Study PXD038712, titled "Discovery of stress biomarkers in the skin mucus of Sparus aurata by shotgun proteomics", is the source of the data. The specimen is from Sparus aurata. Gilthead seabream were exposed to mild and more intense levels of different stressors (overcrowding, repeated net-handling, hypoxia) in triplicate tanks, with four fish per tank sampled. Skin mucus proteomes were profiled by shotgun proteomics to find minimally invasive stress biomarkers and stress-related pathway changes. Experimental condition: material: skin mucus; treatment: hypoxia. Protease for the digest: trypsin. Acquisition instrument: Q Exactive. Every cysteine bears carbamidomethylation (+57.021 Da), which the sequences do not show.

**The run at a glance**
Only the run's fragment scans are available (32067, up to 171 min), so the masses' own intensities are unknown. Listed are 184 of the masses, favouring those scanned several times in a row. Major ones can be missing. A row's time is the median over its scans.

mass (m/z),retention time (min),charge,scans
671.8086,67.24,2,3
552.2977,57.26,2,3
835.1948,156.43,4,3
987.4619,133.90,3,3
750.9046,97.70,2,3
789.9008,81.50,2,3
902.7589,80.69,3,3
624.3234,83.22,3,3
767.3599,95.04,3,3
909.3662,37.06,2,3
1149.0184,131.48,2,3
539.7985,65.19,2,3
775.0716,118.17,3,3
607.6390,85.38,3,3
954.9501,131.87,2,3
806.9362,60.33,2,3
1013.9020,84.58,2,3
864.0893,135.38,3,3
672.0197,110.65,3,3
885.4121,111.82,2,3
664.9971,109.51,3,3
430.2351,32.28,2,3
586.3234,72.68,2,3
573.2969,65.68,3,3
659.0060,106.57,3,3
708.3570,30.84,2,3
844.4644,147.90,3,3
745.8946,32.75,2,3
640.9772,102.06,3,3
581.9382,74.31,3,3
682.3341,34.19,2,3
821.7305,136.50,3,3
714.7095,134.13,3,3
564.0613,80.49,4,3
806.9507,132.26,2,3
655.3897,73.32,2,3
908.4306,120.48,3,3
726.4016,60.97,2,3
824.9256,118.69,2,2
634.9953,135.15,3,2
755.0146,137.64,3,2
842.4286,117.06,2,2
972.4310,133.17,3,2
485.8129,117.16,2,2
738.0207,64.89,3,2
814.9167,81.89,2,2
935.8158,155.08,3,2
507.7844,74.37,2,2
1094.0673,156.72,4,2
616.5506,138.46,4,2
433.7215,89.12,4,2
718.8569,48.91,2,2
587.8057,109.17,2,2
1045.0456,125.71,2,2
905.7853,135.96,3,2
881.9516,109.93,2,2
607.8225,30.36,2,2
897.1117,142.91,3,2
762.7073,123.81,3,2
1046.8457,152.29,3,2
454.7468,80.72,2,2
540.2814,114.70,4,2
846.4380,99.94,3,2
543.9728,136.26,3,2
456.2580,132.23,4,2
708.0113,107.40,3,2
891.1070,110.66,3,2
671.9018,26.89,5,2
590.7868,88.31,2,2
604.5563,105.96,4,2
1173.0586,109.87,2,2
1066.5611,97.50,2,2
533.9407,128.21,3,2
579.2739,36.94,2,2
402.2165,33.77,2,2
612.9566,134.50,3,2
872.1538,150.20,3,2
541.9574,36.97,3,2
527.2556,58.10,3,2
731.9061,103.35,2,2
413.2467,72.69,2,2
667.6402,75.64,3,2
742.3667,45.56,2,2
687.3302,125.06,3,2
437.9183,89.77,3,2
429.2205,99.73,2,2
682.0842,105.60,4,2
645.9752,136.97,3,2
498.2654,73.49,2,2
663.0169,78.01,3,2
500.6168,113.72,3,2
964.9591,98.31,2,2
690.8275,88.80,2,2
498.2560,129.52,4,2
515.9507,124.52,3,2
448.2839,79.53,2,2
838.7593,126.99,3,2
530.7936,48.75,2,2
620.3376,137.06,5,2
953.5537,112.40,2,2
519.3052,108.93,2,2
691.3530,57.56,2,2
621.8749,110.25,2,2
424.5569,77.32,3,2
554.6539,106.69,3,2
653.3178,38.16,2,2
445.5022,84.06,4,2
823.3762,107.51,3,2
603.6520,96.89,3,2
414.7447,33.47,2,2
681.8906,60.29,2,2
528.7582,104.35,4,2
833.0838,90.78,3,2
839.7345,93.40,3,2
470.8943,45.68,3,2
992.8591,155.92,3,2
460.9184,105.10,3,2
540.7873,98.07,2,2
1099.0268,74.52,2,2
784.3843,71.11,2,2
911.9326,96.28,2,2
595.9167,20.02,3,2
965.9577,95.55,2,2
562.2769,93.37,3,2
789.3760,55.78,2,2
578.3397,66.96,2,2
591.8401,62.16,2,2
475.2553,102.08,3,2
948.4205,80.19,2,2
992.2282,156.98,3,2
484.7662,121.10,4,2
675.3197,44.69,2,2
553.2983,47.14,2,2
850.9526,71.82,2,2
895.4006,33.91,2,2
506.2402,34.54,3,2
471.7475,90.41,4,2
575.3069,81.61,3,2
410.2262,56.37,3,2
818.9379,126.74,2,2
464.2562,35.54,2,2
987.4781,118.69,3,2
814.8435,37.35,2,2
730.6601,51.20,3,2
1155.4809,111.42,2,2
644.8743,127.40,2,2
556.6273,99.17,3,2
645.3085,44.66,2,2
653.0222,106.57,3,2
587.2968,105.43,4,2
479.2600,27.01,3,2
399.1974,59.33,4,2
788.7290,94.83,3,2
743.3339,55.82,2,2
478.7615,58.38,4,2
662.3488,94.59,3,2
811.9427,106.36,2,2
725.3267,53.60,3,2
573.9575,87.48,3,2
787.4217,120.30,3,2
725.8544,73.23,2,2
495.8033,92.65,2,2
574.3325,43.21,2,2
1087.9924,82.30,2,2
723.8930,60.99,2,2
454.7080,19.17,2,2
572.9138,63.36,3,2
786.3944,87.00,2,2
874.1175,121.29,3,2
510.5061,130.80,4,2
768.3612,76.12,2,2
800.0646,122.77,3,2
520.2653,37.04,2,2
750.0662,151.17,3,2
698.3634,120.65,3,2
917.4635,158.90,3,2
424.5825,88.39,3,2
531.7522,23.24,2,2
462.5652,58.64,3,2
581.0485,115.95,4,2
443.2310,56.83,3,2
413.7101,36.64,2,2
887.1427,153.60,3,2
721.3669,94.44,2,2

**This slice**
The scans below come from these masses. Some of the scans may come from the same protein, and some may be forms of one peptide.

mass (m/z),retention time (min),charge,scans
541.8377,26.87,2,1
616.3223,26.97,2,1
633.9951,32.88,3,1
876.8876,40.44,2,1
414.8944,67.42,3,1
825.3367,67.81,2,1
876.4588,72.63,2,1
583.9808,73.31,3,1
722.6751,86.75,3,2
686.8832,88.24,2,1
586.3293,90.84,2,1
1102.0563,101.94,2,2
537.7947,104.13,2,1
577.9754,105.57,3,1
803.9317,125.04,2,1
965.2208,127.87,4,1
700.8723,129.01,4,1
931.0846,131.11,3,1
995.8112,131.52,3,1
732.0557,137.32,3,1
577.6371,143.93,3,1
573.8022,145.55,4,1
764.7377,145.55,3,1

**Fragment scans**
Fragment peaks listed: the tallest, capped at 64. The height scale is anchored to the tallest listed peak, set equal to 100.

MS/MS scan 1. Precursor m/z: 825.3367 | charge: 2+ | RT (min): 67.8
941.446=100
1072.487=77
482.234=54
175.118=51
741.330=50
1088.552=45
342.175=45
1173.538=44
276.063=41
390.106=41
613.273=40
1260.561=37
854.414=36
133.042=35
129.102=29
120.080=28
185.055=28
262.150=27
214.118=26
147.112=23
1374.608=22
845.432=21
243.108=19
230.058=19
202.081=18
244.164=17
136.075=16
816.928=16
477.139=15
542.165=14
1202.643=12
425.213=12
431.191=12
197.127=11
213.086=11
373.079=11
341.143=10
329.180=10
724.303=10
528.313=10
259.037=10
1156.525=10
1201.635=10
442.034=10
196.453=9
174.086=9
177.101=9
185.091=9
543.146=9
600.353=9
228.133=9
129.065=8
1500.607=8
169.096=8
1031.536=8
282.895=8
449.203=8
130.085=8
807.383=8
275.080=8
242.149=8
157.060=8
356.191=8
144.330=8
Putative peptide: CDNSTMSLQMGYSR
Estimated confidence: 99%
Peak labels: 175.118 = y1 | 262.150 = y2 | 425.213 = y3 | 482.234 = y4 | 613.273 = y5 | 741.330 = y6 | 854.414 = y7 | 941.446 = y8 | 1072.487 = y9 | 1173.538 = y10 | 1260.561 = y11 | 1374.608 = y12 | 276.063 = b2 | 390.106 = b3 | 477.139 = b4 | 724.303 = y6-NH3 | 373.079 = b3-NH3 | 133.042 = a1 | 174.086 = int(NS-CO) | 202.081 = int(NS) | 242.149 = int(LQ) | 329.180 = int(SLQ) | 136.075 = immonium Y

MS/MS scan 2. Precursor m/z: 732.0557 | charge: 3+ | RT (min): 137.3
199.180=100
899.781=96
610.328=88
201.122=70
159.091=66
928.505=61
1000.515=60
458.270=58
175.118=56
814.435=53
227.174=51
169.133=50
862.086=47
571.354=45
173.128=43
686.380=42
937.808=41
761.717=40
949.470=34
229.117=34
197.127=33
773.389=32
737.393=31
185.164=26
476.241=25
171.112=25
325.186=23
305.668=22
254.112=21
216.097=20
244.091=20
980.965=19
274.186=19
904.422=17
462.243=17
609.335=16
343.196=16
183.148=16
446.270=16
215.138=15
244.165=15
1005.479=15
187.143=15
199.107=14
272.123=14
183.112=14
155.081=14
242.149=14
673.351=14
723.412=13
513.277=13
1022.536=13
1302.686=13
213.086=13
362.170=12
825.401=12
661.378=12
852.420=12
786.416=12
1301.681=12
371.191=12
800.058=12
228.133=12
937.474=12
Putative peptide: SSPVPTPVQSTLWQDLPSVR
Estimated confidence: 99%
Peak labels: 175.118 = y1 | 274.186 = y2 | 458.270 = y4 | 571.354 = y5 | 686.380 = y6 | 814.435 = y7 | 1000.515 = y8 | 1301.681 = y11 | 272.123 = b3 | 371.191 = b4 | 254.112 = b3-H2O | 343.196 = a4 | 325.186 = int(PVQ) | 159.091 = immonium W | 1302.686 = y11 isotope

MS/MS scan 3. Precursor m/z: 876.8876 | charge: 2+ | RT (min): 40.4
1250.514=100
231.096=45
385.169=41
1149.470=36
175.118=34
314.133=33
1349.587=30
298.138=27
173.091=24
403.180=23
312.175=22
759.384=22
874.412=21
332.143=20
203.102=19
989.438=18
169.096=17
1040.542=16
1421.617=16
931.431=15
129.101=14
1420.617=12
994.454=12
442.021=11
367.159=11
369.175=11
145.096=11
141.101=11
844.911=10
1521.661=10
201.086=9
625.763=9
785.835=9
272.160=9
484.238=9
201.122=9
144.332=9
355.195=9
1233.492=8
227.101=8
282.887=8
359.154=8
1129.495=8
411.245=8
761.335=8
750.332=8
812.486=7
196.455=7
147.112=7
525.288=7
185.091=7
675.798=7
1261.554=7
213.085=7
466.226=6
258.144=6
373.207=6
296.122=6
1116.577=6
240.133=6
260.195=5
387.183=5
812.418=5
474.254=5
Putative peptide: no reliable match

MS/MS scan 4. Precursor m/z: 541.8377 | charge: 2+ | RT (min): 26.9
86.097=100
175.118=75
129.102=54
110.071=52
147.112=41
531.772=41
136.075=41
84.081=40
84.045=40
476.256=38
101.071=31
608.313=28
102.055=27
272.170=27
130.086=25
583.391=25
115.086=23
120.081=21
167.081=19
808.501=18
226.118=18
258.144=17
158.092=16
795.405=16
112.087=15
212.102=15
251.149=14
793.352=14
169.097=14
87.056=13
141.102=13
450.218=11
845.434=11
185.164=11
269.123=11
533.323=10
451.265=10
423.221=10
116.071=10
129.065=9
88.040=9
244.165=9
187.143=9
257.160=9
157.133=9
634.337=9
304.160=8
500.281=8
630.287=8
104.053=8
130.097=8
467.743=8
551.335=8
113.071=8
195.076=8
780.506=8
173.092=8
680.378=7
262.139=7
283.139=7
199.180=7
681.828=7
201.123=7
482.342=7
Putative peptide: RLVLTPQQK
Estimated confidence: 95%
Peak labels: 147.112 = y1 | 500.281 = y4 | 482.342 = b4 | 583.391 = b5 | 808.501 = b7 | 129.102 = y1-H2O | 130.086 = y1-NH3 | 257.160 = y2-H2O | 258.144 = y2-NH3 | 780.506 = a7 | 533.323 = prec-NH3^2 | 84.045 = immonium Q-NH3 | 84.081 = immonium K-NH3 | 86.097 = immonium L/I | 101.071 = immonium Q | 112.087 = immonium R-NH3
Probable second peptide in the scan: LHQSAAPAPNALSTDK/3 at m/z 540.95, with 251.149 = b2 | 262.139 = y2 | 450.218 = y4 | 608.313 = b6 | 634.337 = y6 | 845.434 = y8

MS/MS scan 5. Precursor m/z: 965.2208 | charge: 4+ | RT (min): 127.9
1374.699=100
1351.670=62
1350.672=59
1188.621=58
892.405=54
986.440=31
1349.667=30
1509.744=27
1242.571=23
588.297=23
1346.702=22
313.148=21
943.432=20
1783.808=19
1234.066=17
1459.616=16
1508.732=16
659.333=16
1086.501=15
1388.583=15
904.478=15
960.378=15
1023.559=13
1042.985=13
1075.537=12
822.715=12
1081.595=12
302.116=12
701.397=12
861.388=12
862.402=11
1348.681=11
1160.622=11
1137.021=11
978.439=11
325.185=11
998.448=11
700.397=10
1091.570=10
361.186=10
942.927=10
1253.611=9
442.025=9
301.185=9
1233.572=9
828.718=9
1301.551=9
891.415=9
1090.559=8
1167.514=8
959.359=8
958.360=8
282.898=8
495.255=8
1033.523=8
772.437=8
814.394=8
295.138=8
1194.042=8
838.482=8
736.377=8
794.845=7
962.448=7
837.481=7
Putative peptide: STYPELRDILWPNTSLSTPVQASSSEHSDAPSQEK
Estimated confidence: 99%
Peak labels: 588.297 = y5 | 659.333 = y6 | 861.388 = y8 | 998.448 = y9 | 1301.551 = y12 | 1388.583 = y13 | 1459.616 = y14 | 1783.808 = y17 | 892.405 = y17^2 | 942.927 = y18^2 | 986.440 = y19^2 | 1042.985 = y20^2 | 1086.501 = y21^2 | 1137.021 = y22^2 | 1194.042 = y23^2 | 1242.571 = y24^2 | 828.718 = y24^3 | 962.448 = b8 | 1075.537 = b9 | 1188.621 = b10 | 1374.699 = b11 | 736.377 = b12^2 | 1233.572 = y24-H2O^2 | 1234.066 = y24-NH3^2 | 1160.622 = a10 | 1346.702 = a11 | 295.138 = int(PNT-H2O) | 313.148 = int(PNT) | 325.185 = int(PVQ) | 943.432 = y18^2 isotope

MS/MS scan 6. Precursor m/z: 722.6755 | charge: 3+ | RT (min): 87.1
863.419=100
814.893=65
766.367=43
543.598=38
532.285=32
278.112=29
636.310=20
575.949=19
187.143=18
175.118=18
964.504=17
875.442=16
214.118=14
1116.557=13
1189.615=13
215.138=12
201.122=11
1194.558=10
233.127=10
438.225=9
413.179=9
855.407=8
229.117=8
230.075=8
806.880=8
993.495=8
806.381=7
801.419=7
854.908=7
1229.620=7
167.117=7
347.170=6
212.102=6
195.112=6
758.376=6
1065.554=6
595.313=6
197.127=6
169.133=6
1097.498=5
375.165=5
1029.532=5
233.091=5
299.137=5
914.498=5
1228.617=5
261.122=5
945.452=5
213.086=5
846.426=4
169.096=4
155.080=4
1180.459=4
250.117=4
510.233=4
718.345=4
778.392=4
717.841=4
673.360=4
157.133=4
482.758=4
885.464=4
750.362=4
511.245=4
Putative peptide: GGYYPPPYPMERPEPPYR
Estimated confidence: 99%
Peak labels: 175.118 = y1 | 532.285 = y4 | 758.376 = y6 | 636.310 = y10^2 | 717.841 = y11^2 | 766.367 = y12^2 | 814.893 = y13^2 | 863.419 = y14^2 | 278.112 = b3 | 806.381 = y13-NH3^2 | 854.908 = y14-NH3^2 | 250.117 = a3 | 167.117 = int(PP-CO) | 195.112 = int(PP) | 233.127 = int(YP-CO) | 261.122 = int(YP) | 718.345 = y11^2 isotope | 806.880 = y13-NH3^2 isotope | 855.407 = y14-NH3^2 isotope
Probable second peptide in the scan: AAALSDIQQQLER/2 at m/z 721.88, with 214.118 = b3 | 673.360 = y5 | 801.419 = y6 | 914.498 = y7 | 1029.532 = y8 | 1116.557 = y9

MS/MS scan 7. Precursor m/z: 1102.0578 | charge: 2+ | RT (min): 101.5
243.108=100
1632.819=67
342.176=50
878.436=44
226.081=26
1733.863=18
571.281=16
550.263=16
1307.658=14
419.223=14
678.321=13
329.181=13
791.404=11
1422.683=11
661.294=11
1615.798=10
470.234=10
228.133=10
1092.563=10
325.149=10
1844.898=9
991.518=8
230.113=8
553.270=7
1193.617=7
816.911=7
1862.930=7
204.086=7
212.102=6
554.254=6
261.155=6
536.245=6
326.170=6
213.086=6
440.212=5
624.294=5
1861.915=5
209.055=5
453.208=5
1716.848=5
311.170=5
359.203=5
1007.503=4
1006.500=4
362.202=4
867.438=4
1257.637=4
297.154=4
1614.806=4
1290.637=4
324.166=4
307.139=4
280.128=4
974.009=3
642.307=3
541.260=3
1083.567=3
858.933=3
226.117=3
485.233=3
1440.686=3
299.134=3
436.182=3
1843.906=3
Putative peptide: NQVQTPLDNTTISLQMGTNK
Estimated confidence: 99%
Peak labels: 261.155 = y2 | 362.202 = y3 | 419.223 = y4 | 550.263 = y5 | 678.321 = y6 | 791.404 = y7 | 878.436 = y8 | 991.518 = y9 | 1092.563 = y10 | 1193.617 = y11 | 1307.658 = y12 | 1422.683 = y13 | 1632.819 = y15 | 816.911 = y15^2 | 1733.863 = y16 | 867.438 = y16^2 | 1861.915 = y17 | 243.108 = b2 | 342.176 = b3 | 470.234 = b4 | 571.281 = b5 | 661.294 = y6-NH3 | 1290.637 = y12-NH3 | 1614.806 = y15-H2O | 1615.798 = y15-NH3 | 1716.848 = y16-NH3 | 1843.906 = y17-H2O | 1844.898 = y17-NH3 | 226.081 = b2-NH3 | 324.166 = b3-H2O | 325.149 = b3-NH3 | 453.208 = b4-NH3 | 553.270 = b5-H2O | 554.254 = b5-NH3 | 212.102 = int(QT-H2O) | 228.133 = int(QV) | 230.113 = int(QT) | 311.170 = int(VQT-H2O) | 326.170 = int(PLD) | 329.181 = int(VQT) | 440.212 = int(PLDN) | 541.260 = int(PLDNT) | 642.307 = int(PLDNTT) | 1862.930 = y17 isotope

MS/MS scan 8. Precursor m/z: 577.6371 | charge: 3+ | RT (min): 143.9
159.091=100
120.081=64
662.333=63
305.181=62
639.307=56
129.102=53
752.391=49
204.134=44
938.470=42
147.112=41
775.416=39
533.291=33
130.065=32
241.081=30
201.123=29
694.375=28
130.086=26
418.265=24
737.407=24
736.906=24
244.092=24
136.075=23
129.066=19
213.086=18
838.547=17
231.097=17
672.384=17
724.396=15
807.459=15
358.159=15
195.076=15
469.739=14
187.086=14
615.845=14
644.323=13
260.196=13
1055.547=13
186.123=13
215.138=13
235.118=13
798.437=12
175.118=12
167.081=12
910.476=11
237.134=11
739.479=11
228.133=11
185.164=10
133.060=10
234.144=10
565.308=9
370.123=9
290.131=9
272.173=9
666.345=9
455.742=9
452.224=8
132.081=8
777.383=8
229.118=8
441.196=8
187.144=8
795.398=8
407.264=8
Putative peptide: EEELRIWIEDITGK
Estimated confidence: 99%
Peak labels: 147.112 = y1 | 204.134 = y2 | 305.181 = y3 | 418.265 = y4 | 533.291 = y5 | 662.333 = y6 | 775.416 = y7 | 615.845 = y10^2 | 672.384 = y11^2 | 736.906 = y12^2 | 129.102 = y1-H2O | 130.086 = y1-NH3 | 186.123 = y2-H2O | 201.123 = y4-NH3^2 | 644.323 = y6-H2O | 241.081 = b2-H2O | 370.123 = b3-H2O | 639.307 = b5-H2O | 752.391 = b6-H2O | 938.470 = b7-H2O | 469.739 = b7-H2O^2 | 231.097 = a2 | 187.144 = int(IT-CO) | 215.138 = int(IT) | 229.118 = int(DI) | 358.159 = int(IED) | 159.091 = immonium W | 737.407 = y12^2 isotope

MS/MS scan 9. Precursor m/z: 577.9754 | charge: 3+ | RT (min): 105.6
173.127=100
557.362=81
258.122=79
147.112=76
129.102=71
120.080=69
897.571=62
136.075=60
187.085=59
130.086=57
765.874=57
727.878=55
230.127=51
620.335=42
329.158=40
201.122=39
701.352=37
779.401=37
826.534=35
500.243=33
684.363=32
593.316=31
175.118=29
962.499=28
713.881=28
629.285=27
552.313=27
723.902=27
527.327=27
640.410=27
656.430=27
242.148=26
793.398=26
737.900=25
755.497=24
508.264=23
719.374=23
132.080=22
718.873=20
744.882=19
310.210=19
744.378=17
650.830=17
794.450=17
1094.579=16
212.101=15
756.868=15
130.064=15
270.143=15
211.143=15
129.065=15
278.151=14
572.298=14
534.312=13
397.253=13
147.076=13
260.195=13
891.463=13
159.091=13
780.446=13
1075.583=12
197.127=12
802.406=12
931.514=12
Putative peptide: RVEDELRVLEQSMK
Estimated confidence: 90%
Peak labels: 147.112 = y1 | 278.151 = y2 | 552.313 = y9^2 | 500.243 = b4 | 629.285 = b5 | 620.335 = b10^2 | 684.363 = b11^2 | 727.878 = b12^2 | 793.398 = b13^2 | 129.102 = y1-H2O | 130.086 = y1-NH3 | 779.401 = y13-H2O^2 | 120.080 = b2-NH3^2 | 718.873 = b12-H2O^2 | 572.298 = prec-NH3^3 | 719.374 = b12-H2O^2 isotope

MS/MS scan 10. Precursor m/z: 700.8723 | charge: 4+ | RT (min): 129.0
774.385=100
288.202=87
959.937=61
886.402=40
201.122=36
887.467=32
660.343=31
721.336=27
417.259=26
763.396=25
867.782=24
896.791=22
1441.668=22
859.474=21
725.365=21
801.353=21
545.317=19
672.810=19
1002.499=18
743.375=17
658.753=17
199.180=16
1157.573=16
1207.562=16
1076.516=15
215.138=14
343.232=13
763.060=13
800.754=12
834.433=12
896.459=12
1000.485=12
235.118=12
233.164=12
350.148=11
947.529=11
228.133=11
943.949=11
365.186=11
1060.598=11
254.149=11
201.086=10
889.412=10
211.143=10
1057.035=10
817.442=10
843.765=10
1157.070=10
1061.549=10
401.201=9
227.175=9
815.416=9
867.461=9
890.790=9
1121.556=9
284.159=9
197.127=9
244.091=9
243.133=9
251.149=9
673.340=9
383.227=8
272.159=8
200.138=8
Putative peptide: unassigned

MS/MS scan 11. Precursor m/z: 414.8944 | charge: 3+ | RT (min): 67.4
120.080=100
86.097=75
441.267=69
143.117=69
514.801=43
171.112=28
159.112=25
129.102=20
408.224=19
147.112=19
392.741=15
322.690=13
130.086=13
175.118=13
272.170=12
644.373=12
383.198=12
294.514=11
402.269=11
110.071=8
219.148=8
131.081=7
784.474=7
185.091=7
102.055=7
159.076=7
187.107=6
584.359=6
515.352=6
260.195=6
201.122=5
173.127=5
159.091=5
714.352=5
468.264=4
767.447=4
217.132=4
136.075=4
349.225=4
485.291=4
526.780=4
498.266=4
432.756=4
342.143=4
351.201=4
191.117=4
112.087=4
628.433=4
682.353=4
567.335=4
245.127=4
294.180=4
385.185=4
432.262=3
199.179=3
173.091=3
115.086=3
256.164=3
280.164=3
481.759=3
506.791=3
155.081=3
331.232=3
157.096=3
Putative peptide: no reliable match

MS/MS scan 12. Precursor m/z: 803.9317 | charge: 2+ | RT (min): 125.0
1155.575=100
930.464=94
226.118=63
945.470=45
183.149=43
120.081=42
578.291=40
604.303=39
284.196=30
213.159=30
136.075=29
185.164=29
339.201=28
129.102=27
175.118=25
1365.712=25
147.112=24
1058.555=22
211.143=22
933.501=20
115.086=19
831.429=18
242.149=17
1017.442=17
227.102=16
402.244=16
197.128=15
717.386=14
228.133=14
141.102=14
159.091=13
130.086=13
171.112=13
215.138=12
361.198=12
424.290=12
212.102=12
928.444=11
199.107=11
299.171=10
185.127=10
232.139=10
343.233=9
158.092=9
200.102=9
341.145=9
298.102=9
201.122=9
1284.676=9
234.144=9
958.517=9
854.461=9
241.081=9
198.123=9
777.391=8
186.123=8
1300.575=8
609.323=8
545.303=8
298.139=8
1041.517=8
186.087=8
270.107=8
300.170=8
Putative peptide: AGIPLPQPTLEEWR
Estimated confidence: 90%
Peak labels: 175.118 = y1 | 361.198 = y2 | 930.464 = y7 | 1155.575 = y9 | 578.291 = y9^2 | 1365.712 = y11 | 242.149 = b3 | 339.201 = b4 | 158.092 = y1-NH3 | 159.091 = immonium W

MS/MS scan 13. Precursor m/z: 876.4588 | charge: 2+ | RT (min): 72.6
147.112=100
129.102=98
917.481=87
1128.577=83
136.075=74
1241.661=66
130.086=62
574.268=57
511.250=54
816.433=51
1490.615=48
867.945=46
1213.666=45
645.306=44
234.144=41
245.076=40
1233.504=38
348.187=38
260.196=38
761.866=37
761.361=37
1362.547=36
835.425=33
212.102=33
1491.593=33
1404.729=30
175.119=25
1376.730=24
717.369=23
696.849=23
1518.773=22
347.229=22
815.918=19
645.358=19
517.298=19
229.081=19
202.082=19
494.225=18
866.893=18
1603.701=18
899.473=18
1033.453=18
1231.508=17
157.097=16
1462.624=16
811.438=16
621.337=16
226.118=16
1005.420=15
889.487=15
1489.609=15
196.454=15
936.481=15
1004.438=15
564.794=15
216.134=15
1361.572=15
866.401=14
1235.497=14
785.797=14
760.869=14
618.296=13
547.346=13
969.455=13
Putative peptide: RGFQEVVTPNIYNSK
Estimated confidence: 99%
Peak labels: 147.112 = y1 | 234.144 = y2 | 348.187 = y3 | 511.250 = y4 | 835.425 = y7 | 936.481 = y8 | 618.296 = b5 | 717.369 = b6 | 816.433 = b7 | 917.481 = b8 | 1128.577 = b10 | 564.794 = b10^2 | 1241.661 = b11 | 621.337 = b11^2 | 1404.729 = b12 | 1518.773 = b13 | 129.102 = y1-H2O | 130.086 = y1-NH3 | 216.134 = y2-H2O | 494.225 = y4-NH3 | 899.473 = b8-H2O | 889.487 = a8 | 1213.666 = a11 | 1376.730 = a12 | 867.945 = prec-NH3^2 | 202.082 = int(NS) | 212.102 = int(PN) | 136.075 = immonium Y

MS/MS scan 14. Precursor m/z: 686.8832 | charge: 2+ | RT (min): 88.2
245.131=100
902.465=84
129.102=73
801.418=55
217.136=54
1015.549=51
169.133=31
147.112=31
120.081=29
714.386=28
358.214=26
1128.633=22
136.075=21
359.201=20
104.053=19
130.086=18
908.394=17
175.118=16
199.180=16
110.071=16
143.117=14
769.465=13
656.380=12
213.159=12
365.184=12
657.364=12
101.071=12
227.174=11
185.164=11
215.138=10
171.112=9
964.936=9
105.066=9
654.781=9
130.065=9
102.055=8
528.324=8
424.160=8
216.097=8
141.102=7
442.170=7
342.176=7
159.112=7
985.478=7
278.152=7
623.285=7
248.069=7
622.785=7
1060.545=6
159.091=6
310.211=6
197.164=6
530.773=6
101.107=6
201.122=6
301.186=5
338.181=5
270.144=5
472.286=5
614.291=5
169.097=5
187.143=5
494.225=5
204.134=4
Putative peptide: LMILTSGGQLPSR
Estimated confidence: 99%
Peak labels: 175.118 = y1 | 359.201 = y3 | 472.286 = y4 | 657.364 = y6 | 714.386 = y7 | 801.418 = y8 | 902.465 = y9 | 1015.549 = y10 | 1128.633 = y11 | 245.131 = b2 | 358.214 = b3 | 342.176 = y3-NH3 | 217.136 = a2 | 187.143 = int(LT-CO) | 199.180 = int(IL-CO) | 215.138 = int(LT) | 227.174 = int(IL) | 101.071 = immonium Q | 104.053 = immonium M

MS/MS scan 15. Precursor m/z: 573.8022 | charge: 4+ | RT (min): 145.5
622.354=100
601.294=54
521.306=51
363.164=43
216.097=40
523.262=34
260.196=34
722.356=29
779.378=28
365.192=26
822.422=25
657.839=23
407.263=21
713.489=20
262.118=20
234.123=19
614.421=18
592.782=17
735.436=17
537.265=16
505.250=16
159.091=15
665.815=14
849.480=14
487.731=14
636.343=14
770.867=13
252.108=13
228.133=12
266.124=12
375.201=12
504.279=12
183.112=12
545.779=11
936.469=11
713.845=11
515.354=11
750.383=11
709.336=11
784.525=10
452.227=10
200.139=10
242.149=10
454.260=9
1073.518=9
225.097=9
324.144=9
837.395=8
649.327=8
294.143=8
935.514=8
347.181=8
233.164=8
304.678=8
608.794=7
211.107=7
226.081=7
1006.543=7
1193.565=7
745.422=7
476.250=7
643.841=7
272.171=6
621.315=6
Putative peptide: INHSALNWHQLENLTNFIK
Estimated confidence: 99%
Peak labels: 260.196 = y2 | 407.263 = y3 | 521.306 = y4 | 622.354 = y5 | 735.436 = y6 | 849.480 = y7 | 228.133 = b2 | 365.192 = b3 | 452.227 = b4 | 523.262 = b5 | 636.343 = b6 | 750.383 = b7 | 936.469 = b8 | 1073.518 = b9 | 537.265 = b9^2 | 601.294 = b10^2 | 657.839 = b11^2 | 722.356 = b12^2 | 779.378 = b13^2 | 504.279 = y4-NH3 | 211.107 = b2-NH3 | 347.181 = b3-H2O | 505.250 = b5-H2O | 592.782 = b10-NH3^2 | 649.327 = b11-NH3^2 | 713.845 = b12-NH3^2 | 770.867 = b13-NH3^2 | 200.139 = a2 | 216.097 = int(TN) | 225.097 = int(HS) | 234.123 = int(NF-CO) | 242.149 = int(QL) | 252.108 = int(NH) | 262.118 = int(NF) | 266.124 = int(HQ) | 324.144 = int(WH) | 363.164 = int(TNF) | 375.201 = int(NFI) | 476.250 = int(LTNF) | 159.091 = immonium W

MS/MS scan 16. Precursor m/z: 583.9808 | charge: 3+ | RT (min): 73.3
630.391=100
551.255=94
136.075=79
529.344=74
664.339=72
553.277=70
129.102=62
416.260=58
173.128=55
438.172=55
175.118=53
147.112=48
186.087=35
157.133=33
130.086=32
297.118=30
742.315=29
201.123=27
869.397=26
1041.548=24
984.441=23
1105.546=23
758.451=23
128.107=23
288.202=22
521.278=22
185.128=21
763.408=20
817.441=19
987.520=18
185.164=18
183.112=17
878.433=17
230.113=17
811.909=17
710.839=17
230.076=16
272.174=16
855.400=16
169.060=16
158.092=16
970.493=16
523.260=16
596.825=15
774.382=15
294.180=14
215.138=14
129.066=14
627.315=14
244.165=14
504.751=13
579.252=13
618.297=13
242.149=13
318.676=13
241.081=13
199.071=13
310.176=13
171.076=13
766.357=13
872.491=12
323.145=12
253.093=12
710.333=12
Putative peptide: ANHDIIVDNQTIQLR
Estimated confidence: 99%
Peak labels: 175.118 = y1 | 288.202 = y2 | 416.260 = y3 | 529.344 = y4 | 630.391 = y5 | 758.451 = y6 | 872.491 = y7 | 987.520 = y8 | 186.087 = b2 | 323.145 = b3 | 438.172 = b4 | 551.255 = b5 | 664.339 = b6 | 763.408 = b7 | 878.433 = b8 | 970.493 = y8-NH3 | 169.060 = b2-NH3 | 158.092 = a2 | 523.260 = a5 | 215.138 = int(TI) | 230.076 = int(DN) | 230.113 = int(QT) | 242.149 = int(IQ) | 253.093 = int(HD)

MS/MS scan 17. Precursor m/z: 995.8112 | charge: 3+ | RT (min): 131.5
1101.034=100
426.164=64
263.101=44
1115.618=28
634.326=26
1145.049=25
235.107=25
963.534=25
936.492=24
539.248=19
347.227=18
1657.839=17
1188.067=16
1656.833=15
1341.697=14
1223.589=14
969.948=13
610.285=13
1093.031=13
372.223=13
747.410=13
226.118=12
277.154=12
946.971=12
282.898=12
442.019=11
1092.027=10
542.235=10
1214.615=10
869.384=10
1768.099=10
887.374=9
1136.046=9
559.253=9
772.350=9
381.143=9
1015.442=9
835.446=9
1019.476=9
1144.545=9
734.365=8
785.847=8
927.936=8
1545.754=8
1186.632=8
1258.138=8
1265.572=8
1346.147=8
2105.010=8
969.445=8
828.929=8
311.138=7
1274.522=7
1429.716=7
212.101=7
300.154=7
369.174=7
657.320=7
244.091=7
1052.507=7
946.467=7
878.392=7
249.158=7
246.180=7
Putative peptide: not identified

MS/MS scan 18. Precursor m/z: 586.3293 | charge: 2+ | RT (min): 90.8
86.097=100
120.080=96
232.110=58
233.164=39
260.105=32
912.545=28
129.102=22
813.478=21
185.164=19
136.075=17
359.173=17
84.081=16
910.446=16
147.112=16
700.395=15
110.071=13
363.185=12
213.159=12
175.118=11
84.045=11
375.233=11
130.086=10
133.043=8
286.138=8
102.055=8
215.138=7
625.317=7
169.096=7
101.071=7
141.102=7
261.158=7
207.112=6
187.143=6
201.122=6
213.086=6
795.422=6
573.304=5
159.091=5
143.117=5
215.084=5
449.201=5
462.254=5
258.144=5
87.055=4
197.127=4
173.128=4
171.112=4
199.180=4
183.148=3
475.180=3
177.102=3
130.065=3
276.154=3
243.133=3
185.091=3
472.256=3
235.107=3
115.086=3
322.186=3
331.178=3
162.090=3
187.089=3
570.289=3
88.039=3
Putative peptide: CVVILPDSIR
Estimated confidence: 99%
Peak labels: 175.118 = y1 | 375.233 = y3 | 700.395 = y6 | 813.478 = y7 | 912.545 = y8 | 260.105 = b2 | 359.173 = b3 | 472.256 = b4 | 570.289 = y5-NH3 | 133.043 = a1 | 232.110 = a2 | 331.178 = a3 | 86.097 = immonium L/I | 88.039 = immonium D

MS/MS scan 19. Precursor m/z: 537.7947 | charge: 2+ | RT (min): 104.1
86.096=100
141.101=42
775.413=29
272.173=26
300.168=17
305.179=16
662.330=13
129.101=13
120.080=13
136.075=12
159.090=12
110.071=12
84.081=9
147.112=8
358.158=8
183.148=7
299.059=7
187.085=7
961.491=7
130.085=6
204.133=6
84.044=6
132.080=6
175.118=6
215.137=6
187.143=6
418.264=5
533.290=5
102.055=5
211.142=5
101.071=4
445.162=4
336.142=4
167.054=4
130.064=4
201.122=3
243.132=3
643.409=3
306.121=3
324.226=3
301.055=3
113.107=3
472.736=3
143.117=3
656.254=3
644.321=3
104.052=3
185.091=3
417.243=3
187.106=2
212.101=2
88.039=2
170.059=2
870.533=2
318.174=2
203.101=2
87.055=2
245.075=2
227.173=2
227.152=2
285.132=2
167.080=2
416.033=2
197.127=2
Relative to scan 8, this peptide measures about 656.31 Da lighter. The peaks in common include that scan's y1, y2, y3, y4, y5, y6 and y7.
Putative peptide: IWIEDITGK
Estimated confidence: 99%
Peak labels: 147.112 = y1 | 204.133 = y2 | 305.179 = y3 | 418.264 = y4 | 533.290 = y5 | 662.330 = y6 | 775.413 = y7 | 961.491 = y8 | 300.168 = b2 | 129.101 = y1-H2O | 130.085 = y1-NH3 | 187.106 = y2-NH3 | 201.122 = y4-NH3^2 | 644.321 = y6-H2O | 472.736 = y8-NH3^2 | 272.173 = a2 | 187.143 = int(IT-CO) | 197.127 = int(IT-H2O) | 215.137 = int(IT) | 243.132 = int(IE) | 245.075 = int(ED) | 358.158 = int(IED) | 84.044 = immonium E-H2O | 84.081 = immonium K-NH3 | 86.096 = immonium L/I | 88.039 = immonium D | 102.055 = immonium E | 159.090 = immonium W

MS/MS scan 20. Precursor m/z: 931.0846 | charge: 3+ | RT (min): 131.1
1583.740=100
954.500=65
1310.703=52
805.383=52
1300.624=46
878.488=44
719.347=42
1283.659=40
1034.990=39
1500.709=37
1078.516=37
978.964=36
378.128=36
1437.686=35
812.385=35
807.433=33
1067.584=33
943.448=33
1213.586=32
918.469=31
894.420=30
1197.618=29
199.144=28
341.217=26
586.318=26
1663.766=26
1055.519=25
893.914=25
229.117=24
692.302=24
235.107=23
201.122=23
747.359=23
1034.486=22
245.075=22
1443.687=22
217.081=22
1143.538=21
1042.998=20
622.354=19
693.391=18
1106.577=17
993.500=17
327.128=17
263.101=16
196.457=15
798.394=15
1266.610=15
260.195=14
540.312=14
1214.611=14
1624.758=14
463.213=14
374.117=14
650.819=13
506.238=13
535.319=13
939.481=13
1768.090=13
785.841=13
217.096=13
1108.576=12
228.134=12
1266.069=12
Putative peptide: FDDEEAQAVYWHSSAHILGEAMER
Estimated confidence: 99%
Peak labels: 506.238 = y4 | 692.302 = y6 | 805.383 = y7 | 918.469 = y8 | 1055.519 = y9 | 1213.586 = y11 | 1300.624 = y12 | 650.819 = y12^2 | 1437.686 = y13 | 719.347 = y13^2 | 812.385 = y14^2 | 893.914 = y15^2 | 943.448 = y16^2 | 978.964 = y17^2 | 1042.998 = y18^2 | 1078.516 = y19^2 | 263.101 = b2 | 378.128 = b3 | 1034.486 = y18-NH3^2 | 235.107 = a2 | 374.117 = int(DEE) | 894.420 = y15^2 isotope | 1034.990 = y18-NH3^2 isotope

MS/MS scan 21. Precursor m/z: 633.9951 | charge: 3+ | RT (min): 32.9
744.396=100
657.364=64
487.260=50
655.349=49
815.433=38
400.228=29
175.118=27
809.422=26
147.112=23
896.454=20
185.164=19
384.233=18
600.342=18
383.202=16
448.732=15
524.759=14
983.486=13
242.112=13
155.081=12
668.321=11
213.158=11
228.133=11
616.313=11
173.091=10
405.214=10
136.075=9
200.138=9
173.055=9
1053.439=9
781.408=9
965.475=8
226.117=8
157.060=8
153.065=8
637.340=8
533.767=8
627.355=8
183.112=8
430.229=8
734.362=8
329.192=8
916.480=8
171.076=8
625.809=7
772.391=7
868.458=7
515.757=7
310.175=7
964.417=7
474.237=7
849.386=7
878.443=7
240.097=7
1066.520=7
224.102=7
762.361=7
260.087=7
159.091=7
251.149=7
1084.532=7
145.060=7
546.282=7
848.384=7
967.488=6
Putative peptide: NLRPSSPGSSTASGLSPQR as its M+1 isotope
Estimated confidence: 99%
Peak labels: 175.118 = y1 | 400.228 = y3 | 487.260 = y4 | 600.342 = y5 | 657.364 = y6 | 744.396 = y7 | 815.433 = y8 | 916.480 = y9 | 228.133 = b2 | 384.233 = b3 | 655.349 = b6 | 809.422 = b8 | 405.214 = b8^2 | 896.454 = b9 | 448.732 = b9^2 | 983.486 = b10 | 1084.532 = b11 | 383.202 = y3-NH3 | 637.340 = b6-H2O | 878.443 = b9-H2O | 965.475 = b10-H2O | 1066.520 = b11-H2O | 533.767 = b11-H2O^2 | 200.138 = a2 | 627.355 = a6 | 868.458 = a9 | 145.060 = int(GS) | 155.081 = int(PG) | 173.091 = int(TA) | 224.102 = int(SPG-H2O) | 226.117 = int(PQ) | 242.112 = int(SPG)

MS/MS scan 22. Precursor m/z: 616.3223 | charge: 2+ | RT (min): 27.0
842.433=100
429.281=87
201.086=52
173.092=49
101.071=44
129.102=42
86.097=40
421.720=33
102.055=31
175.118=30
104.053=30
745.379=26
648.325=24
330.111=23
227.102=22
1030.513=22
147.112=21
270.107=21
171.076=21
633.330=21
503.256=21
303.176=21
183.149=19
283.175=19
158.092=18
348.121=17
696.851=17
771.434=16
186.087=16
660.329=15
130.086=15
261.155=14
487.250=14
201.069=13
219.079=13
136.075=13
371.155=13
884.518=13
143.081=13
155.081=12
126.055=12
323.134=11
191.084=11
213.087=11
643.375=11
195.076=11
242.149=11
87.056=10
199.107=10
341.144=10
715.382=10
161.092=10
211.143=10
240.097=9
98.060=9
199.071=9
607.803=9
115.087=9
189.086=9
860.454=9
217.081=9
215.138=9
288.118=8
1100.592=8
Putative peptide: MSELQVDPGKK
Estimated confidence: 99%
Peak labels: 147.112 = y1 | 429.281 = y4 | 643.375 = y6 | 771.434 = y7 | 884.518 = y8 | 1100.592 = y10 | 219.079 = b2 | 348.121 = b3 | 129.102 = y1-H2O | 130.086 = y1-NH3 | 201.069 = b2-H2O | 330.111 = b3-H2O | 191.084 = a2 | 607.803 = prec-NH3^2 | 270.107 = int(DPG) | 283.175 = int(PGK) | 86.097 = immonium L/I | 101.071 = immonium Q | 102.055 = immonium E | 104.053 = immonium M

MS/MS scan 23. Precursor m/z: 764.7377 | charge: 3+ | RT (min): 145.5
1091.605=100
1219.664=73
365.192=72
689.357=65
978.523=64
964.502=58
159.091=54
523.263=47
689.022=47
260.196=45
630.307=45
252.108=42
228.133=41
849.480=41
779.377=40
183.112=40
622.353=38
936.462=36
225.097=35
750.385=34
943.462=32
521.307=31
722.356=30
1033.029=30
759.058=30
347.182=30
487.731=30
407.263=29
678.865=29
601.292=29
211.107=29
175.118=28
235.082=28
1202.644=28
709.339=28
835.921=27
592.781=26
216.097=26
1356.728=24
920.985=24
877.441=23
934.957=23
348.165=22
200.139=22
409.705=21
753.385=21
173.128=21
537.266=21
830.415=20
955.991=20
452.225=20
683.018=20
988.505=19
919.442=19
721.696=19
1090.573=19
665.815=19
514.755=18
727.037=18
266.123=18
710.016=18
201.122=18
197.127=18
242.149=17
The same neutral mass as scan 15, at another charge and at about the same time. Recurring here: scan 15's b10^2, b12^2, b13^2, y2, y3, y4, y5 and y7.
Putative peptide: INHSALNWHQLENLTNFIK
Estimated confidence: 99%
Peak labels: 260.196 = y2 | 407.263 = y3 | 521.307 = y4 | 622.353 = y5 | 849.480 = y7 | 978.523 = y8 | 1091.605 = y9 | 1219.664 = y10 | 1356.728 = y11 | 678.865 = y11^2 | 920.985 = y15^2 | 964.502 = y16^2 | 1033.029 = y17^2 | 689.022 = y17^3 | 727.037 = y18^3 | 228.133 = b2 | 365.192 = b3 | 452.225 = b4 | 523.263 = b5 | 750.385 = b7 | 936.462 = b8 | 537.266 = b9^2 | 601.292 = b10^2 | 722.356 = b12^2 | 779.377 = b13^2 | 835.921 = b14^2 | 943.462 = b16^2 | 1202.644 = y10-NH3 | 955.991 = y16-NH3^2 | 211.107 = b2-NH3 | 347.182 = b3-H2O | 348.165 = b3-NH3 | 919.442 = b8-NH3 | 592.781 = b10-NH3^2 | 877.441 = b15-H2O^2 | 934.957 = b16-NH3^2 | 200.139 = a2 | 759.058 = prec-NH3^3 | 216.097 = int(TN) | 225.097 = int(HS) | 242.149 = int(QL) | 252.108 = int(NH) | 266.123 = int(HQ) | 159.091 = immonium W | 689.357 = y17^3 isotope

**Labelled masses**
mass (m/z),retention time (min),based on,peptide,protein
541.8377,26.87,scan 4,RLVLTPQQK,Caspase-8-like (A0A671WWF6)
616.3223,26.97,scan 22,MSELQVDPGKK,TARS1
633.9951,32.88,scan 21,NLRPSSPGSSTASGLSPQR as its M+1 isotope,arhgef15b
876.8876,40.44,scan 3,not assigned,-
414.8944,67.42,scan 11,not assigned,-
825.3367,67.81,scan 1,CDNSTMSLQMGYSR,cnn2
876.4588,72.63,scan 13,RGFQEVVTPNIYNSK,TARS1
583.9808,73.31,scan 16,ANHDIIVDNQTIQLR,Poly [ADP-ribose] polymerase (A0A671UDR1)
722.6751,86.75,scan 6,GGYYPPPYPMERPEPPYR,RNA binding motif protein 4.3 (A0A671Y0U1)
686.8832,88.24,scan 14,LMILTSGGQLPSR,Poly [ADP-ribose] polymerase (A0A671UDR1)
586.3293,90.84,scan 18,CVVILPDSIR,CBS
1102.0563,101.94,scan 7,NQVQTPLDNTTISLQMGTNK,cnn2
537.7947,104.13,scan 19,IWIEDITGK,cnn2
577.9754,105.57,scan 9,RVEDELRVLEQSMK,TPM1
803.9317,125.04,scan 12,AGIPLPQPTLEEWR,arhgef15b
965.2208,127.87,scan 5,STYPELRDILWPNTSLSTPVQASSSEHSDAPSQEK,Caspase-8-like (A0A671WWF6)
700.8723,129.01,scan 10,not assigned,-
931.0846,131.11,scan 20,FDDEEAQAVYWHSSAHILGEAMER,TARS1
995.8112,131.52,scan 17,not assigned,-
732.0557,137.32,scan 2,SSPVPTPVQSTLWQDLPSVR,arhgef15b
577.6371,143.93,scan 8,EEELRIWIEDITGK,cnn2
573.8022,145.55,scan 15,INHSALNWHQLENLTNFIK,cnn2
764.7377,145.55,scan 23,INHSALNWHQLENLTNFIK,cnn2

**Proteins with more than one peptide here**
- Scans 1, 7, 8, 15, 19 and 23: 5 peptides of Calponin (cnn2, A0A671UK19). These scans cover residues 28-41, 72-90, 192-211 and 237-250 of its 316 residues.
- Scans 2, 12 and 21: 3 peptides of Rho guanine nucleotide exchange factor 15b (arhgef15b, A0A671VR00). These scans cover residues 395-427 and 563-582 of its 1027 residues.
- Scans 4 and 5: 2 peptides of Caspase-8-like (LOC115573378, A0A671WWF6). These scans cover residues 85-119 and 399-407 of its 407 residues.
- Scans 13, 20 and 22: 3 peptides of threonine--tRNA ligase (TARS1, A0A671XGP8). These scans cover residues 10-20, 142-165 and 366-380 of its 722 residues.
- Scans 14 and 16: 2 peptides of Poly [ADP-ribose] polymerase (LOC115581324, A0A671UDR1). These scans cover residues 70-84 and 1323-1335 of its 1853 residues.